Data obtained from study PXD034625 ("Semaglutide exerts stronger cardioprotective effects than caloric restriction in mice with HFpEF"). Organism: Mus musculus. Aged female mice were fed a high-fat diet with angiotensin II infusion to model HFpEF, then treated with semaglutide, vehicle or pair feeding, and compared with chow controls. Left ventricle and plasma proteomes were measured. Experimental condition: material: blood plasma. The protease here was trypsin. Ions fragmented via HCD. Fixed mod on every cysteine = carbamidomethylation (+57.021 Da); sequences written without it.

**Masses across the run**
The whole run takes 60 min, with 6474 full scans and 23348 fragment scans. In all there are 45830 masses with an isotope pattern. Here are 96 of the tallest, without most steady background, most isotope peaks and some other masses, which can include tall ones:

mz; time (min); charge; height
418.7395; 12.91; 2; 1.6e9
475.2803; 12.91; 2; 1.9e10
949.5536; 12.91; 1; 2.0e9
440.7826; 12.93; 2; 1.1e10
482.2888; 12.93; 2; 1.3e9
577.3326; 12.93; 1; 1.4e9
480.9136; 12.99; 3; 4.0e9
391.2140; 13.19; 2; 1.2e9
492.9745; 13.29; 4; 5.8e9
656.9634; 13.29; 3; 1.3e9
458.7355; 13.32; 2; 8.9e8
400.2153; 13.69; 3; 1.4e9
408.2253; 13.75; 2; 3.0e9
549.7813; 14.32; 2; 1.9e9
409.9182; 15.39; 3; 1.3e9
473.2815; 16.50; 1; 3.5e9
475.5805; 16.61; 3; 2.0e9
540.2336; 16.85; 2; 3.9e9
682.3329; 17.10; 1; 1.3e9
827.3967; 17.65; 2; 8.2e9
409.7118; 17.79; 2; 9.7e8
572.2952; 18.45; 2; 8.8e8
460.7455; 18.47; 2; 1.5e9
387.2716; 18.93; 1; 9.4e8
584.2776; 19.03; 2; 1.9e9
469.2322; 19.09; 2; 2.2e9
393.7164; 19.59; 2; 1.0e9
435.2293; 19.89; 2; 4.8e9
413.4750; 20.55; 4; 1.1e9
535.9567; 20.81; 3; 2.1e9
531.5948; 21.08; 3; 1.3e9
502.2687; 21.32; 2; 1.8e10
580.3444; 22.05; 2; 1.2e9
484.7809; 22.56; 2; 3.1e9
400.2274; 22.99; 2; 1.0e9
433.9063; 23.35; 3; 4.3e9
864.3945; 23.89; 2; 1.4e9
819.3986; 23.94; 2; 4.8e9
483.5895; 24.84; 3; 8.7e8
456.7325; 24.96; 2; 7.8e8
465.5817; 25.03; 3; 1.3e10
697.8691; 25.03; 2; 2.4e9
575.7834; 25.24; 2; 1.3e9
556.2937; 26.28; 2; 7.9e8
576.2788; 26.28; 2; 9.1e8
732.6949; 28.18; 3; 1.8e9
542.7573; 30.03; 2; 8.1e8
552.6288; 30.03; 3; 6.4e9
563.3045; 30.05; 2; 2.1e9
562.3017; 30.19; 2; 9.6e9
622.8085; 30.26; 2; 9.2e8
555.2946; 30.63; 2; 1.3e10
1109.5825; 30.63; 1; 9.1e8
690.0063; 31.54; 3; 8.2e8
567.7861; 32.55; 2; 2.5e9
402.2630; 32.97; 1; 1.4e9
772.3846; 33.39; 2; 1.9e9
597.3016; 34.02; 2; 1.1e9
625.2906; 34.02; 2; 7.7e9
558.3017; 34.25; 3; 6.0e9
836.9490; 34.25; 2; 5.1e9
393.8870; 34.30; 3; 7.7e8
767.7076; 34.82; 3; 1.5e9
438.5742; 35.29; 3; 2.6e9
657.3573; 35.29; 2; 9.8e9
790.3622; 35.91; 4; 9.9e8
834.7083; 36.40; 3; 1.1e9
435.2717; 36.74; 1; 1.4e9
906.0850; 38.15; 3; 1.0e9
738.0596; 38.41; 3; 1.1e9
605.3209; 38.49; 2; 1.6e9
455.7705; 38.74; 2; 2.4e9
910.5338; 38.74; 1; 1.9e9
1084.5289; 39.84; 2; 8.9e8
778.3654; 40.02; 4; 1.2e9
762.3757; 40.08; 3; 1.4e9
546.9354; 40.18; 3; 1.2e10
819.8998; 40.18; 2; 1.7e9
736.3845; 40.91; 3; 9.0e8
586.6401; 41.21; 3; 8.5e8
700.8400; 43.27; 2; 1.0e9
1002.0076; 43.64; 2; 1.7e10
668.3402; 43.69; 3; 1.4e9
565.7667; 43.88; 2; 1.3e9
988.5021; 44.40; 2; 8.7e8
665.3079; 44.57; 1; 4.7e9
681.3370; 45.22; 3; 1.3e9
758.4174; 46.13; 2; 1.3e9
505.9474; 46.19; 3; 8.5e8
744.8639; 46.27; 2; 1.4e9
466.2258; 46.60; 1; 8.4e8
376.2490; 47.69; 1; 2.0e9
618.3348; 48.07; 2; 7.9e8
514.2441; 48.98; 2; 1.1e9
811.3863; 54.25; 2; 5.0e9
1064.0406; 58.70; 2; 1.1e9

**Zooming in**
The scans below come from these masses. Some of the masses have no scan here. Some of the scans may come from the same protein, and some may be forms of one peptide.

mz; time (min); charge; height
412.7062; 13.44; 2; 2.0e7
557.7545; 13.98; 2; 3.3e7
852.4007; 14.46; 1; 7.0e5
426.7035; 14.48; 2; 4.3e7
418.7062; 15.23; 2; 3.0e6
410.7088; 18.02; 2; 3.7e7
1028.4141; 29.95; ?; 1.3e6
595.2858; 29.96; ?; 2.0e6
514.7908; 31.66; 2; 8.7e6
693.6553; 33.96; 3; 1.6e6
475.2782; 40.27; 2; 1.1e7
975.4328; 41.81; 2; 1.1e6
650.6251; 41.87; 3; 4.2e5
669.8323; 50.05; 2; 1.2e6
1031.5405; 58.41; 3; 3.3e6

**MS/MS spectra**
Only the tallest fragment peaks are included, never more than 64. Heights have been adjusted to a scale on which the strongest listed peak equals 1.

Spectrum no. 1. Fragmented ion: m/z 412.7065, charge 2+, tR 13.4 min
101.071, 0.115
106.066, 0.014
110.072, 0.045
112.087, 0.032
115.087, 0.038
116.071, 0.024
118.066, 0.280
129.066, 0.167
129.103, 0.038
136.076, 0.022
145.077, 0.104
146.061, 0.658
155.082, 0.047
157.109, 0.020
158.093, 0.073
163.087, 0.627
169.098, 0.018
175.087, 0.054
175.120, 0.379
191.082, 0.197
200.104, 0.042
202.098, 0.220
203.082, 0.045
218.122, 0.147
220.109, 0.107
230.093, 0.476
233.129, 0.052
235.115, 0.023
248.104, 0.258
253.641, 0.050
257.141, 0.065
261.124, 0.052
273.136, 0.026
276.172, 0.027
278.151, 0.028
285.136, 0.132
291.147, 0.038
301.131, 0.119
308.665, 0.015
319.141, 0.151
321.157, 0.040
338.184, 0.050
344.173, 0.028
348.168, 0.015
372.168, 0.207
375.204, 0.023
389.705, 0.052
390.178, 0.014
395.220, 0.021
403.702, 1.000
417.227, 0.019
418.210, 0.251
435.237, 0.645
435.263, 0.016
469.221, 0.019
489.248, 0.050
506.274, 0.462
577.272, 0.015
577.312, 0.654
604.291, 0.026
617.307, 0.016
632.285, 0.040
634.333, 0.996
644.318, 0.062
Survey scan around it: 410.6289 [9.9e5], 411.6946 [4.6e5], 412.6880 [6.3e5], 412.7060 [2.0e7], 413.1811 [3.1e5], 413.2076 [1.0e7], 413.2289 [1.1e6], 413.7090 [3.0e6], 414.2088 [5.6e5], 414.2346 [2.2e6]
Best candidate: W[+3.9949]GAAPYR
Probability correct: 0.90
Assignments: 101.071 internal-GA-CO, 112.087 imm R-NH3, 129.066 internal-GA, 136.076 imm Y, 157.109 y1-H2O, 158.093 y1-NH3, 163.087 a1, 169.098 internal-AP, 175.120 y1, 200.104 internal-GAA, 220.109 a2, 230.093 b2-H2O, 233.129 internal-PY-CO, 248.104 b2, 253.641 y4^2, 261.124 internal-PY, 291.147 a3, 301.131 b3-H2O, 319.141 b3, 321.157 y2-NH3, 338.184 y2, 372.168 b4-H2O, 390.178 b4, 403.702 precursor-H2O^2, 417.227 y3-H2O, 418.210 y3-NH3, 435.237 y3, 469.221 b5-H2O, 489.248 y4-NH3, 506.274 y4, 577.312 y5, 617.307 y6-NH3, 632.285 b6-H2O, 634.333 y6

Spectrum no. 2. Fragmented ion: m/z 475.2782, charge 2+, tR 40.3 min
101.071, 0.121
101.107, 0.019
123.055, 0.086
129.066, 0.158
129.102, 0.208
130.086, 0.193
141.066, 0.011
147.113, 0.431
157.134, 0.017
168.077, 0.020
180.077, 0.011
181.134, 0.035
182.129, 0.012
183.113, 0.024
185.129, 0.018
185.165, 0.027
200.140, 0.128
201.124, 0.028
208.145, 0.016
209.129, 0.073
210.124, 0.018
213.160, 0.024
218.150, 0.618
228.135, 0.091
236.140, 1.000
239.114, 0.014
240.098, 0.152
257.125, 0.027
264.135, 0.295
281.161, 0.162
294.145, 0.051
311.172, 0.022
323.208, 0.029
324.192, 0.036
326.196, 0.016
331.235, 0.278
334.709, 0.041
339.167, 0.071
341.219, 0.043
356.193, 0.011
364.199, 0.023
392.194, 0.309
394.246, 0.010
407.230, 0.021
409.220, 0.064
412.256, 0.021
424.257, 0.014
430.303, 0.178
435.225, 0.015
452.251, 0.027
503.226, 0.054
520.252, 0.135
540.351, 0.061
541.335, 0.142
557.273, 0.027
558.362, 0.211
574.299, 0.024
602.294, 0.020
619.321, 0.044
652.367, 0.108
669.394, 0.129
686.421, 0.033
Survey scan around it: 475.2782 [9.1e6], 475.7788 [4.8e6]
Best candidate: unidentified

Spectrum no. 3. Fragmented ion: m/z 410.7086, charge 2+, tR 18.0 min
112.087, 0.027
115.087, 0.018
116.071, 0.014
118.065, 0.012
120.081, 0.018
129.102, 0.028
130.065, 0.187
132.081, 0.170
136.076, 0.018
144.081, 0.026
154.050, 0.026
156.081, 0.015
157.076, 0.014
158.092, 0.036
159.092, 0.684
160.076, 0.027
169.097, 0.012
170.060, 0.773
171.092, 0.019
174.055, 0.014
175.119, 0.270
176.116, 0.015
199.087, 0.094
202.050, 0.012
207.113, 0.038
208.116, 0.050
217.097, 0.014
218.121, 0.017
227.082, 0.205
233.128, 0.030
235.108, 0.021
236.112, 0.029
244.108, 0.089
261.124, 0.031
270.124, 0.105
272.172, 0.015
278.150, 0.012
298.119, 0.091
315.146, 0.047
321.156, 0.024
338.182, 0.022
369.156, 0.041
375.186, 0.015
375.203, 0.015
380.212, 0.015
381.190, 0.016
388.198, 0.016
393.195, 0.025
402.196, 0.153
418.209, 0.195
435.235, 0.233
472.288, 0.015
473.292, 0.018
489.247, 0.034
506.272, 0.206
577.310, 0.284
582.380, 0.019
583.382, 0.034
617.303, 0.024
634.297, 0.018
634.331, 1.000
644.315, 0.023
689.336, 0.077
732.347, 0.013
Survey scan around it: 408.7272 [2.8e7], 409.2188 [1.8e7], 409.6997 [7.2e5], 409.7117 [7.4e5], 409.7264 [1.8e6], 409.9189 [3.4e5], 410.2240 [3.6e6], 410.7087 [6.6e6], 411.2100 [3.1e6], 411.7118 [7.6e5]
Relative to scan 1, the neutral mass is about 4.00 Da lighter. The peaks in common include scan 1's y1, y2, y3, y4, y5 and y6. Moved by the same mass: scan 1's b2 to 244.108, b3 to 315.146.
Best candidate: WGAAPYR
Probability correct: 0.99
Assignments: 112.087 imm R-NH3, 136.076 imm Y, 158.092 y1-NH3, 159.092 imm W, 169.097 internal-AP, 175.119 y1, 233.128 internal-PY-CO, 244.108 b2, 261.124 internal-PY, 315.146 b3, 321.156 y2-NH3, 338.182 y2, 402.196 precursor-NH3^2, 418.209 y3-NH3, 435.235 y3, 489.247 y4-NH3, 506.272 y4, 577.310 y5, 617.303 y6-NH3, 634.331 y6

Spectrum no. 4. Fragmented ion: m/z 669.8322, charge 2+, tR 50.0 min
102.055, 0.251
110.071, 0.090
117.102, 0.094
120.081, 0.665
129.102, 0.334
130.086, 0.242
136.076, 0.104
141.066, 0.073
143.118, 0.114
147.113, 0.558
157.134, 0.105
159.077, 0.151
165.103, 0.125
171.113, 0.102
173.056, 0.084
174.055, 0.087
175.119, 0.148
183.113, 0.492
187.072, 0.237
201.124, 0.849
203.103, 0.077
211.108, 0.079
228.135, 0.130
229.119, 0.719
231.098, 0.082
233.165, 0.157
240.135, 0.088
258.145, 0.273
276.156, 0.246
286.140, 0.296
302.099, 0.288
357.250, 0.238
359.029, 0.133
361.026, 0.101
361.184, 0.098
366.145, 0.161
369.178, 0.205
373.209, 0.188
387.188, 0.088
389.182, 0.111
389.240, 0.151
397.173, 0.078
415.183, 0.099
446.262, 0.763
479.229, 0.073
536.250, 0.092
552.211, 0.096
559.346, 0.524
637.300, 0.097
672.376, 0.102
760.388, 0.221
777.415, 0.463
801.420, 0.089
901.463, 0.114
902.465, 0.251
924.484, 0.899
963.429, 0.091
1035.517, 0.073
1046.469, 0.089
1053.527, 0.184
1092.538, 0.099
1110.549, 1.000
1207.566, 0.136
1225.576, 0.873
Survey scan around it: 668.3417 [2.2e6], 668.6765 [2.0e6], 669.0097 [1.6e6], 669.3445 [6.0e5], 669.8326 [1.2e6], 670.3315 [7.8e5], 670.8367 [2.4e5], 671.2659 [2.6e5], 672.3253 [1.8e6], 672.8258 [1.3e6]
Best candidate: LDGEFW[+31.9898]LGLEK
Probability correct: 0.90
Assignments: 102.055 imm E, 120.081 imm F, 129.102 y1-H2O, 130.086 y1-NH3, 143.118 internal-LG-CO, 147.113 y1, 159.077 internal-GE-CO, 171.113 internal-LG, 173.056 internal-DG, 187.072 internal-GE, 201.124 a2, 211.108 b2-H2O, 229.119 b2, 258.145 a3, 276.156 y2, 286.140 b3, 302.099 internal-DGE, 366.145 internal-FW[+31.9898], 387.188 a4, 389.182 internal-W[+31.9898]LG, 389.240 y3, 397.173 b4-H2O, 415.183 b4, 446.262 y4, 479.229 internal-FW[+31.9898]L, 536.250 internal-FW[+31.9898]LG, 552.211 internal-GEFW[+31.9898], 559.346 y5, 760.388 y6-NH3, 777.415 y6, 924.484 y7, 1035.517 y8-H2O, 1053.527 y8, 1092.538 y9-H2O, 1110.549 y9, 1207.566 y10-H2O, 1225.576 y10

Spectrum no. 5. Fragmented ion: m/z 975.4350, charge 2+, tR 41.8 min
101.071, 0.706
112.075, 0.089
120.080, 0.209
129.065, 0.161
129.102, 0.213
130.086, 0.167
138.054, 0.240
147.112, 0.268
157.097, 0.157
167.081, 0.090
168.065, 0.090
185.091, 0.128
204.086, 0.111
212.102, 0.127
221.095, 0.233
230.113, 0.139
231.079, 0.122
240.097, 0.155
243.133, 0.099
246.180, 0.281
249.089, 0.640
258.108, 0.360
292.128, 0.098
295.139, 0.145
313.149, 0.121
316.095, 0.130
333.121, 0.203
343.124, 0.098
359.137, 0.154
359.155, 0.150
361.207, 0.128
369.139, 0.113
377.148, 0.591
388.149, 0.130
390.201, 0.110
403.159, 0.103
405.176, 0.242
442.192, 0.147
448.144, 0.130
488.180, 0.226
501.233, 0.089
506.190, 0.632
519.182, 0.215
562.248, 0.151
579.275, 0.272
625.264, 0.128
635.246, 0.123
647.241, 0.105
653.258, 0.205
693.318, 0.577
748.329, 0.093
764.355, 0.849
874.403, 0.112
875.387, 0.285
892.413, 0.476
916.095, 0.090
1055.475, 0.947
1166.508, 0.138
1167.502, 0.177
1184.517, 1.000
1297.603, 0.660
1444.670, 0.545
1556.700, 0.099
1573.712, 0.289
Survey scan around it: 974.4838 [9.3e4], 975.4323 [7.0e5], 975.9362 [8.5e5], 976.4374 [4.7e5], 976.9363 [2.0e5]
Best candidate: M[+15.9949]TQEFLEYQANW[+31.9898]DVK
Probability correct: 0.90
Assignments: 101.071 imm Q, 120.080 imm F, 129.102 y1-H2O, 130.086 y1-NH3, 147.112 y1, 185.091 b2-CH4SO, 212.102 internal-TQ-H2O, 221.095 a2, 230.113 internal-TQ, 231.079 b2-H2O, 240.097 internal-QE-H2O, 243.133 internal-LE, 246.180 y2, 249.089 b2, 258.108 internal-QE, 292.128 internal-YQ, 313.149 b3-CH4SO, 333.121 internal-NW[+31.9898], 359.137 b3-H2O, 359.155 internal-TQE, 361.207 y3, 377.148 b3, 390.201 internal-EFL, 405.176 internal-QEF, 442.192 b4-CH4SO, 448.144 internal-NW[+31.9898]D, 488.180 b4-H2O, 506.190 b4, 519.182 internal-ANW[+31.9898]D, 562.248 y4-NH3, 579.275 y4, 625.264 a5, 635.246 b5-H2O, 653.258 b5, 693.318 y5, 748.329 b6-H2O, 764.355 y6, 874.403 y7-H2O, 875.387 y7-NH3, 892.413 y7, 1055.475 y8, 1166.508 y9-H2O, 1167.502 y9-NH3, 1184.517 y9, 1297.603 y10, 1444.670 y11, 1573.712 y12

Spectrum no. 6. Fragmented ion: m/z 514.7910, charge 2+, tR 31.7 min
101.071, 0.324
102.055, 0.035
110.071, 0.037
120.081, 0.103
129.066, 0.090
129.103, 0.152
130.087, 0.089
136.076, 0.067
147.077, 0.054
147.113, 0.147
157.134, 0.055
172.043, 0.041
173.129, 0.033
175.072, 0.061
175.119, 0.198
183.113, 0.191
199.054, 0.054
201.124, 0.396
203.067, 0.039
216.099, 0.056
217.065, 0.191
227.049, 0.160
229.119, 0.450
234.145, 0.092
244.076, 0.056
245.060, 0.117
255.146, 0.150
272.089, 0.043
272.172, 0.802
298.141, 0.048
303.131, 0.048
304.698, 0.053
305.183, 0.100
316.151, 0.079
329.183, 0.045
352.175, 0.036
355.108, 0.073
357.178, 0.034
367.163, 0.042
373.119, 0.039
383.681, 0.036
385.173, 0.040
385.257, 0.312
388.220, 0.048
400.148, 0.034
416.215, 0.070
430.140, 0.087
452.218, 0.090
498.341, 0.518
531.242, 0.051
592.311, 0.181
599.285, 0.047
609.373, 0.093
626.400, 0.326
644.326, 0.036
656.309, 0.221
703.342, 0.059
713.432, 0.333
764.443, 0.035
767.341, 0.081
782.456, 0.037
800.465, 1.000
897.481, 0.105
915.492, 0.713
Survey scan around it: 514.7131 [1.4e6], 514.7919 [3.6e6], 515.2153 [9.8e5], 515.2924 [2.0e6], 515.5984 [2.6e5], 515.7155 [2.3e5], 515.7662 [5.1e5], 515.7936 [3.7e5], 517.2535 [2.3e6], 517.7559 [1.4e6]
Best candidate: LDSSQLIPR
Probability correct: 0.99
Assignments: 101.071 imm Q, 147.077 internal-SS-CO, 175.072 internal-SS, 175.119 y1, 201.124 a2, 203.067 internal-DS, 216.099 internal-SQ, 229.119 b2, 255.146 y2-NH3, 272.172 y2, 298.141 b3-H2O, 303.131 internal-SSQ, 316.151 b3, 329.183 internal-SQL, 385.173 b4-H2O, 385.257 y3, 416.215 internal-SSQL, 498.341 y4, 531.242 b5, 609.373 y5-NH3, 626.400 y5, 644.326 b6, 713.432 y6, 782.456 y7-H2O, 800.465 y7, 897.481 y8-H2O, 915.492 y8

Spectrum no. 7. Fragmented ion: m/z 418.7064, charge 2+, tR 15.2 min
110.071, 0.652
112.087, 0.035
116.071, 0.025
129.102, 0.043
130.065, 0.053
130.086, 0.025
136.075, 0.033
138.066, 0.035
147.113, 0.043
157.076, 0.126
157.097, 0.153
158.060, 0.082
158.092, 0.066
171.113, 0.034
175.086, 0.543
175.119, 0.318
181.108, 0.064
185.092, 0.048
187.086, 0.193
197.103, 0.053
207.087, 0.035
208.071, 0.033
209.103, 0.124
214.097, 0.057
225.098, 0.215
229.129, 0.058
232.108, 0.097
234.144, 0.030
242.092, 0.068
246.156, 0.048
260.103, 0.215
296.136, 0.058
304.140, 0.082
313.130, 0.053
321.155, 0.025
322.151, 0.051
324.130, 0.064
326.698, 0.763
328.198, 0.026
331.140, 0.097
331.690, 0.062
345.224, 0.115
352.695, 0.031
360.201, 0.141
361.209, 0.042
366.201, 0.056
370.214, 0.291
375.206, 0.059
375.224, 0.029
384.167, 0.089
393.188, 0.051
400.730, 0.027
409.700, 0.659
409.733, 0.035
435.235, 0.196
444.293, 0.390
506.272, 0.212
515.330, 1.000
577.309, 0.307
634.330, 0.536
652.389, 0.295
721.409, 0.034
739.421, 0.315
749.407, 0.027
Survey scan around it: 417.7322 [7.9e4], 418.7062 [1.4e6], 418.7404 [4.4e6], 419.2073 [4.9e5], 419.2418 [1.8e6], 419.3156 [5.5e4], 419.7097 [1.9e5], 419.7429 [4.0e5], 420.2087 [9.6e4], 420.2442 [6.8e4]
Compared with scan 3, the neutral mass is about 16.00 Da heavier. The peaks in common include that scan's y1, y3, y4, y5 and y6. Shifted by that mass: scan 3's b2 to 260.103, b3 to 331.140.
Best candidate: W[+15.9949]GAAPYR
Probability correct: 0.90
Assignments: 112.087 imm R-NH3, 136.075 imm Y, 158.092 y1-NH3, 175.086 a1, 175.119 y1, 232.108 a2, 242.092 b2-H2O, 260.103 b2, 313.130 b3-H2O, 321.155 y2-NH3, 331.140 b3, 384.167 b4-H2O, 409.700 precursor-H2O^2, 435.235 y3, 506.272 y4, 577.309 y5, 634.330 y6

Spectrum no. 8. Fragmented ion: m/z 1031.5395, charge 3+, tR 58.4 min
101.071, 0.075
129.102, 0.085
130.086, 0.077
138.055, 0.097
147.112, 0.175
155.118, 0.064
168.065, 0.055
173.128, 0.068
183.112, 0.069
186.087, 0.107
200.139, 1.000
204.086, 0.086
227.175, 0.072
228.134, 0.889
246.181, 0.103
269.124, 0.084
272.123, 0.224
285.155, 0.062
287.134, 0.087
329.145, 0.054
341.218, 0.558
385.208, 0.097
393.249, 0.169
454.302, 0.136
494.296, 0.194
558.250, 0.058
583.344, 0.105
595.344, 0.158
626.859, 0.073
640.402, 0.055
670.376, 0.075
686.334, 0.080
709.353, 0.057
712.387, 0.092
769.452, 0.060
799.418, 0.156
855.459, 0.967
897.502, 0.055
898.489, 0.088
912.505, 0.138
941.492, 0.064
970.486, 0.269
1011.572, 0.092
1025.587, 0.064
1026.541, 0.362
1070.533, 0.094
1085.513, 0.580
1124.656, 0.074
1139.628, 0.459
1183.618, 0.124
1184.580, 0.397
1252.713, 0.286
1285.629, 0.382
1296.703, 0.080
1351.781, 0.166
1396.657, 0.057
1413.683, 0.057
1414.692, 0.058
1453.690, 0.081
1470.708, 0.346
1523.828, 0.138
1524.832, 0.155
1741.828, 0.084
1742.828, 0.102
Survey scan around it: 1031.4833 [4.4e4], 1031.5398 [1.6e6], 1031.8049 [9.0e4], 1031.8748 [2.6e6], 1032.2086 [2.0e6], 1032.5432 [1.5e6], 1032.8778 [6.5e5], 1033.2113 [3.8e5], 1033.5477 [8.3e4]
Best candidate: NIILEEGKEILVGDVGQTVDDPYTTFVK
Probability correct: 0.99
Assignments: 101.071 imm Q, 129.102 y1-H2O, 130.086 y1-NH3, 147.112 y1, 186.087 internal-GQ, 200.139 a2, 227.175 internal-II, 228.134 b2, 246.181 y2, 269.124 internal-GQT-H2O, 272.123 internal-VGD, 285.155 internal-VGQ, 287.134 internal-GQT, 329.145 internal-GDVG, 341.218 b3, 385.208 internal-LVGD, 393.249 y3, 454.302 b4, 494.296 y4, 583.344 b5, 595.344 y5, 626.859 b11^2, 709.353 internal-PYTTFV, 712.387 b6, 855.459 y7, 897.502 b8, 970.486 y8, 1026.541 b9, 1085.513 y9, 1139.628 b10, 1184.580 y10, 1252.713 b11, 1285.629 y11, 1351.781 b12, 1396.657 y12-NH3, 1413.683 y12, 1414.692 y12+i, 1453.690 y13-NH3, 1470.708 y13, 1523.828 b14, 1524.832 b14+i, 1741.828 y16, 1742.828 y16+i

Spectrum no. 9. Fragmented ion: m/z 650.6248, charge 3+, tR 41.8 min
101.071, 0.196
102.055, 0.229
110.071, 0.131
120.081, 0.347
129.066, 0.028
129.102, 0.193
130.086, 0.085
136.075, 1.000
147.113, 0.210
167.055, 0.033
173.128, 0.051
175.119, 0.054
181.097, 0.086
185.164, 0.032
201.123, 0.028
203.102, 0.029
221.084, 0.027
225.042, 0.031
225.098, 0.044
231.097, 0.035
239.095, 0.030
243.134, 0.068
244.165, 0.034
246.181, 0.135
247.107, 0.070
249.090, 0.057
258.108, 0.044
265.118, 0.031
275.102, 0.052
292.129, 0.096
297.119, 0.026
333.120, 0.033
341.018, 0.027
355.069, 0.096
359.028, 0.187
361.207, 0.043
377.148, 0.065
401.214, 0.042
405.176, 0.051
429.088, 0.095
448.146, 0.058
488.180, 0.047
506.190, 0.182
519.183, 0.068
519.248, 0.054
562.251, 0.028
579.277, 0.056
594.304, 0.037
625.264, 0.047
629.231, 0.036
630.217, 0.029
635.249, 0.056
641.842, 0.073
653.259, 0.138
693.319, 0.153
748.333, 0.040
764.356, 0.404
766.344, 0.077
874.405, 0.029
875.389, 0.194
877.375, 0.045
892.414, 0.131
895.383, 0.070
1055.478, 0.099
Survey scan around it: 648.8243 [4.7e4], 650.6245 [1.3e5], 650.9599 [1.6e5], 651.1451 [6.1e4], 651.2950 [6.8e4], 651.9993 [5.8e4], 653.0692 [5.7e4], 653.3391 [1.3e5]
The same neutral mass as scan 5, in a different charge state and at about the same time. Recurring here: scan 5's y1, y2, y3, y4, y5, y6, y7 and y8.
Best candidate: M[+15.9949]TQEFLEYQANW[+31.9898]DVK
Probability correct: 0.90
Assignments: 101.071 imm Q, 102.055 imm E, 120.081 imm F, 129.102 y1-H2O, 130.086 y1-NH3, 136.075 imm Y, 147.113 y1, 243.134 internal-LE, 246.181 y2, 249.090 b2, 258.108 internal-QE, 292.129 internal-YQ, 333.120 internal-NW[+31.9898], 361.207 y3, 377.148 b3, 405.176 internal-QEF, 448.146 internal-NW[+31.9898]D, 488.180 b4-H2O, 506.190 b4, 519.183 internal-ANW[+31.9898]D, 562.251 y4-NH3, 579.277 y4, 625.264 a5, 635.249 b5-H2O, 653.259 b5, 693.319 y5, 748.333 b6-H2O, 764.356 y6, 766.344 b6, 874.405 y7-H2O, 875.389 y7-NH3, 877.375 b7-H2O, 892.414 y7, 895.383 b7, 1055.478 y8

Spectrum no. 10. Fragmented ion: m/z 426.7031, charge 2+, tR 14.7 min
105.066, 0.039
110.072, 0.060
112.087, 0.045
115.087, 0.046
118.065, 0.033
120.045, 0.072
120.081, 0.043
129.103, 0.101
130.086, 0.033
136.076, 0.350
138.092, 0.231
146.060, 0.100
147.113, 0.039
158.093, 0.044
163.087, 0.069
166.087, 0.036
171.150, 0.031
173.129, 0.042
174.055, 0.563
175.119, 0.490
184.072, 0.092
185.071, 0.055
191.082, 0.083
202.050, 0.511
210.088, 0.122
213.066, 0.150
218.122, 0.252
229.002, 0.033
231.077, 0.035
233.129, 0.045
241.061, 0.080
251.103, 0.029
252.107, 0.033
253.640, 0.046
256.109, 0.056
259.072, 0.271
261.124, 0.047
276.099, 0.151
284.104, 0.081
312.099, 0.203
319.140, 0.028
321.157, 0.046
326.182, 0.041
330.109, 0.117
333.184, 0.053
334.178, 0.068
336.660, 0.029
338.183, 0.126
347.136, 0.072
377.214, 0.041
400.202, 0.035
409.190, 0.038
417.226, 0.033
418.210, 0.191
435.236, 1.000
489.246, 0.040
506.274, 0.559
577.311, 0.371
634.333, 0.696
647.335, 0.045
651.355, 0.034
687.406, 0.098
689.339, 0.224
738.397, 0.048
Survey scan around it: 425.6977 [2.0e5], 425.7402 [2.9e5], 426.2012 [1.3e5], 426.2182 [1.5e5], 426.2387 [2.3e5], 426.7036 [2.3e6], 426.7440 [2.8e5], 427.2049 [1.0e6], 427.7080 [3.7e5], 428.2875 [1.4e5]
Relative to scan 3, the neutral mass is about 31.99 Da heavier. The peaks in common include that scan's y1, y2, y3, y4, y5 and y6. Moved by the same mass: scan 3's b2 to 276.099, b3 to 347.136.
Best candidate: W[+31.9898]GAAPYR
Probability correct: 0.90
Assignments: 112.087 imm R-NH3, 136.076 imm Y, 158.093 y1-NH3, 175.119 y1, 191.082 a1, 233.129 internal-PY-CO, 253.640 y4^2, 261.124 internal-PY, 276.099 b2, 319.140 a3, 321.157 y2-NH3, 338.183 y2, 347.136 b3, 417.226 y3-H2O, 418.210 y3-NH3, 435.236 y3, 489.246 y4-NH3, 506.274 y4, 577.311 y5, 634.333 y6

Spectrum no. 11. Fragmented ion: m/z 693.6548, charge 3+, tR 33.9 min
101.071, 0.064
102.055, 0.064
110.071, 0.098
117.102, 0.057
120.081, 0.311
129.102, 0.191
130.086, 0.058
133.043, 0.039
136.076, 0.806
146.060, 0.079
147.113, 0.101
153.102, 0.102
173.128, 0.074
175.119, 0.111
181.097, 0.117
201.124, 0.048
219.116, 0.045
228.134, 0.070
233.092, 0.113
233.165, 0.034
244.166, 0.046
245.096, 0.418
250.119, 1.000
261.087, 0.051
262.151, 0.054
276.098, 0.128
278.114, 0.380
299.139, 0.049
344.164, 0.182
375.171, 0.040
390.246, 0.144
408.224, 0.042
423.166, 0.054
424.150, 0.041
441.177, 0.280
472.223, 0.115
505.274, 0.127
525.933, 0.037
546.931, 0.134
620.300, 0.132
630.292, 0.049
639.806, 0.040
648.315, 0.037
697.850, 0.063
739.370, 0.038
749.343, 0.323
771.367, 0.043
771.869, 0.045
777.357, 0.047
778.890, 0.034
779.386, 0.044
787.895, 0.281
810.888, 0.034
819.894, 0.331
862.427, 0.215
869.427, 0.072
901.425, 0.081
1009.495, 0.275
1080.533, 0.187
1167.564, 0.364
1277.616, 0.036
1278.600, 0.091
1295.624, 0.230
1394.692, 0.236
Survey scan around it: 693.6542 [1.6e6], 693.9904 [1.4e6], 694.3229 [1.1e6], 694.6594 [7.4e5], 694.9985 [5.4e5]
Best candidate: NYYPM[+15.9949]VQSAFIEDDKSR
Probability correct: 0.99
Assignments: 101.071 imm Q, 102.055 imm E, 120.081 imm F, 136.076 imm Y, 175.119 y1, 228.134 internal-VQ, 245.096 internal-PM[+15.9949], 250.119 a2, 261.087 b2-NH3, 262.151 y2, 278.114 b2, 344.164 internal-PM[+15.9949]V, 375.171 internal-M[+15.9949]VQ, 390.246 y3, 423.166 b3-H2O, 424.150 b3-NH3, 441.177 b3, 472.223 internal-PM[+15.9949]VQ, 505.274 y4, 546.931 y14^3, 620.300 y5, 630.292 internal-PM[+15.9949]VQSA, 639.806 y11-NH3^2, 648.315 y11^2, 697.850 y12^2, 739.370 y13-CH4SO^2, 749.343 y6, 771.367 y13^2, 771.869 y13^2+i, 787.895 y14-CH4SO^2, 810.888 y14-H2O^2, 819.894 y14^2, 862.427 y7, 869.427 y15-CH4SO^2, 901.425 y15^2, 1009.495 y8, 1080.533 y9, 1167.564 y10, 1277.616 y11-H2O, 1278.600 y11-NH3, 1295.624 y11, 1394.692 y12

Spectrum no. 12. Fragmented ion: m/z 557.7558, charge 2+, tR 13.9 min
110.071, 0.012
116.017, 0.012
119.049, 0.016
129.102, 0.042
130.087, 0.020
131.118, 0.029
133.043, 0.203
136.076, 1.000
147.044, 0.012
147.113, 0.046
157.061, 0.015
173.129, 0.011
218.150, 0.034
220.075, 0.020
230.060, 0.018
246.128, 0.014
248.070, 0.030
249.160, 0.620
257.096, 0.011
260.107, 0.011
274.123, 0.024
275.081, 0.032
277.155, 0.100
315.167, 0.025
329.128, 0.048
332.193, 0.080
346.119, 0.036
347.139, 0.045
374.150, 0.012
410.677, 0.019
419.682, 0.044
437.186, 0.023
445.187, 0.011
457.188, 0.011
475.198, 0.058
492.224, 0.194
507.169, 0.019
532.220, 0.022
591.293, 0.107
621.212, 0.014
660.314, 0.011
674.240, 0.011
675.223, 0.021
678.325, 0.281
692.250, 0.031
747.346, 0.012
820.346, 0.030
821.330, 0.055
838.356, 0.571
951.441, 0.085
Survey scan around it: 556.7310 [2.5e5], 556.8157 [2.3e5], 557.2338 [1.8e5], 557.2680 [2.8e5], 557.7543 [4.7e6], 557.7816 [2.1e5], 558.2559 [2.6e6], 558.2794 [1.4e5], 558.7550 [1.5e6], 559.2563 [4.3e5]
Best candidate: YLCSVCNAK
Probability correct: 0.99
Assignments: 129.102 y1-H2O, 130.087 y1-NH3, 133.043 imm C(cam), 136.076 imm Y, 147.113 y1, 218.150 y2, 220.075 internal-CS-CO, 230.060 internal-CS-H2O, 246.128 internal-LC-CO, 248.070 internal-CS, 249.160 a2, 260.107 internal-VC, 274.123 internal-LC, 275.081 internal-CN, 277.155 b2, 315.167 y3-NH3, 329.128 internal-CSV-H2O, 332.193 y3, 346.119 internal-CNA, 347.139 internal-CSV, 374.150 internal-VCN, 410.677 y7-H2O^2, 419.682 y7^2, 437.186 b3, 445.187 internal-VCNA, 475.198 y4-NH3, 492.224 y4, 507.169 internal-CSVC, 591.293 y5, 660.314 y6-H2O, 678.325 y6, 820.346 y7-H2O, 821.330 y7-NH3, 838.356 y7, 951.441 y8

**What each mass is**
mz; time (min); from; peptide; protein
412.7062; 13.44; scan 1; W[+3.9949]GAAPYR; Pglyrp2
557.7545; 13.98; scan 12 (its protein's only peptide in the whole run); YLCSVCNAK; Flt4 (rests on one peptide)
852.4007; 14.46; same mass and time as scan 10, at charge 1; W[+31.9898]GAAPYR; Pglyrp2
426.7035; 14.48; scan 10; W[+31.9898]GAAPYR; Pglyrp2
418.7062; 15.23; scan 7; W[+15.9949]GAAPYR; Pglyrp2
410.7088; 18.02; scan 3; WGAAPYR; Pglyrp2
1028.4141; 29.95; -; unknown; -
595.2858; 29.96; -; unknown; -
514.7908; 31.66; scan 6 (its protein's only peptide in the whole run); LDSSQLIPR; Il1r2 (rests on one peptide)
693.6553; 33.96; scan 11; NYYPM[+15.9949]VQSAFIEDDKSR; Man2b2
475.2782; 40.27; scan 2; unknown; -
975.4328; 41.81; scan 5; M[+15.9949]TQEFLEYQANW[+31.9898]DVK; Man2b2
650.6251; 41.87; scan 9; M[+15.9949]TQEFLEYQANW[+31.9898]DVK; Man2b2
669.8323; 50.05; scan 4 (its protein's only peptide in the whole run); LDGEFW[+31.9898]LGLEK; Angptl3 (rests on one peptide)
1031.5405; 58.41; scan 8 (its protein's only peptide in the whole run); NIILEEGKEILVGDVGQTVDDPYTTFVK; Cfl1 (rests on one peptide)

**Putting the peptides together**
- Scans 5, 9 and 11: 2 peptides of Epididymis-specific alpha-mannosidase (Man2b2, O54782). These scans cover residues 625-639 and 764-780 of its 1018 residues.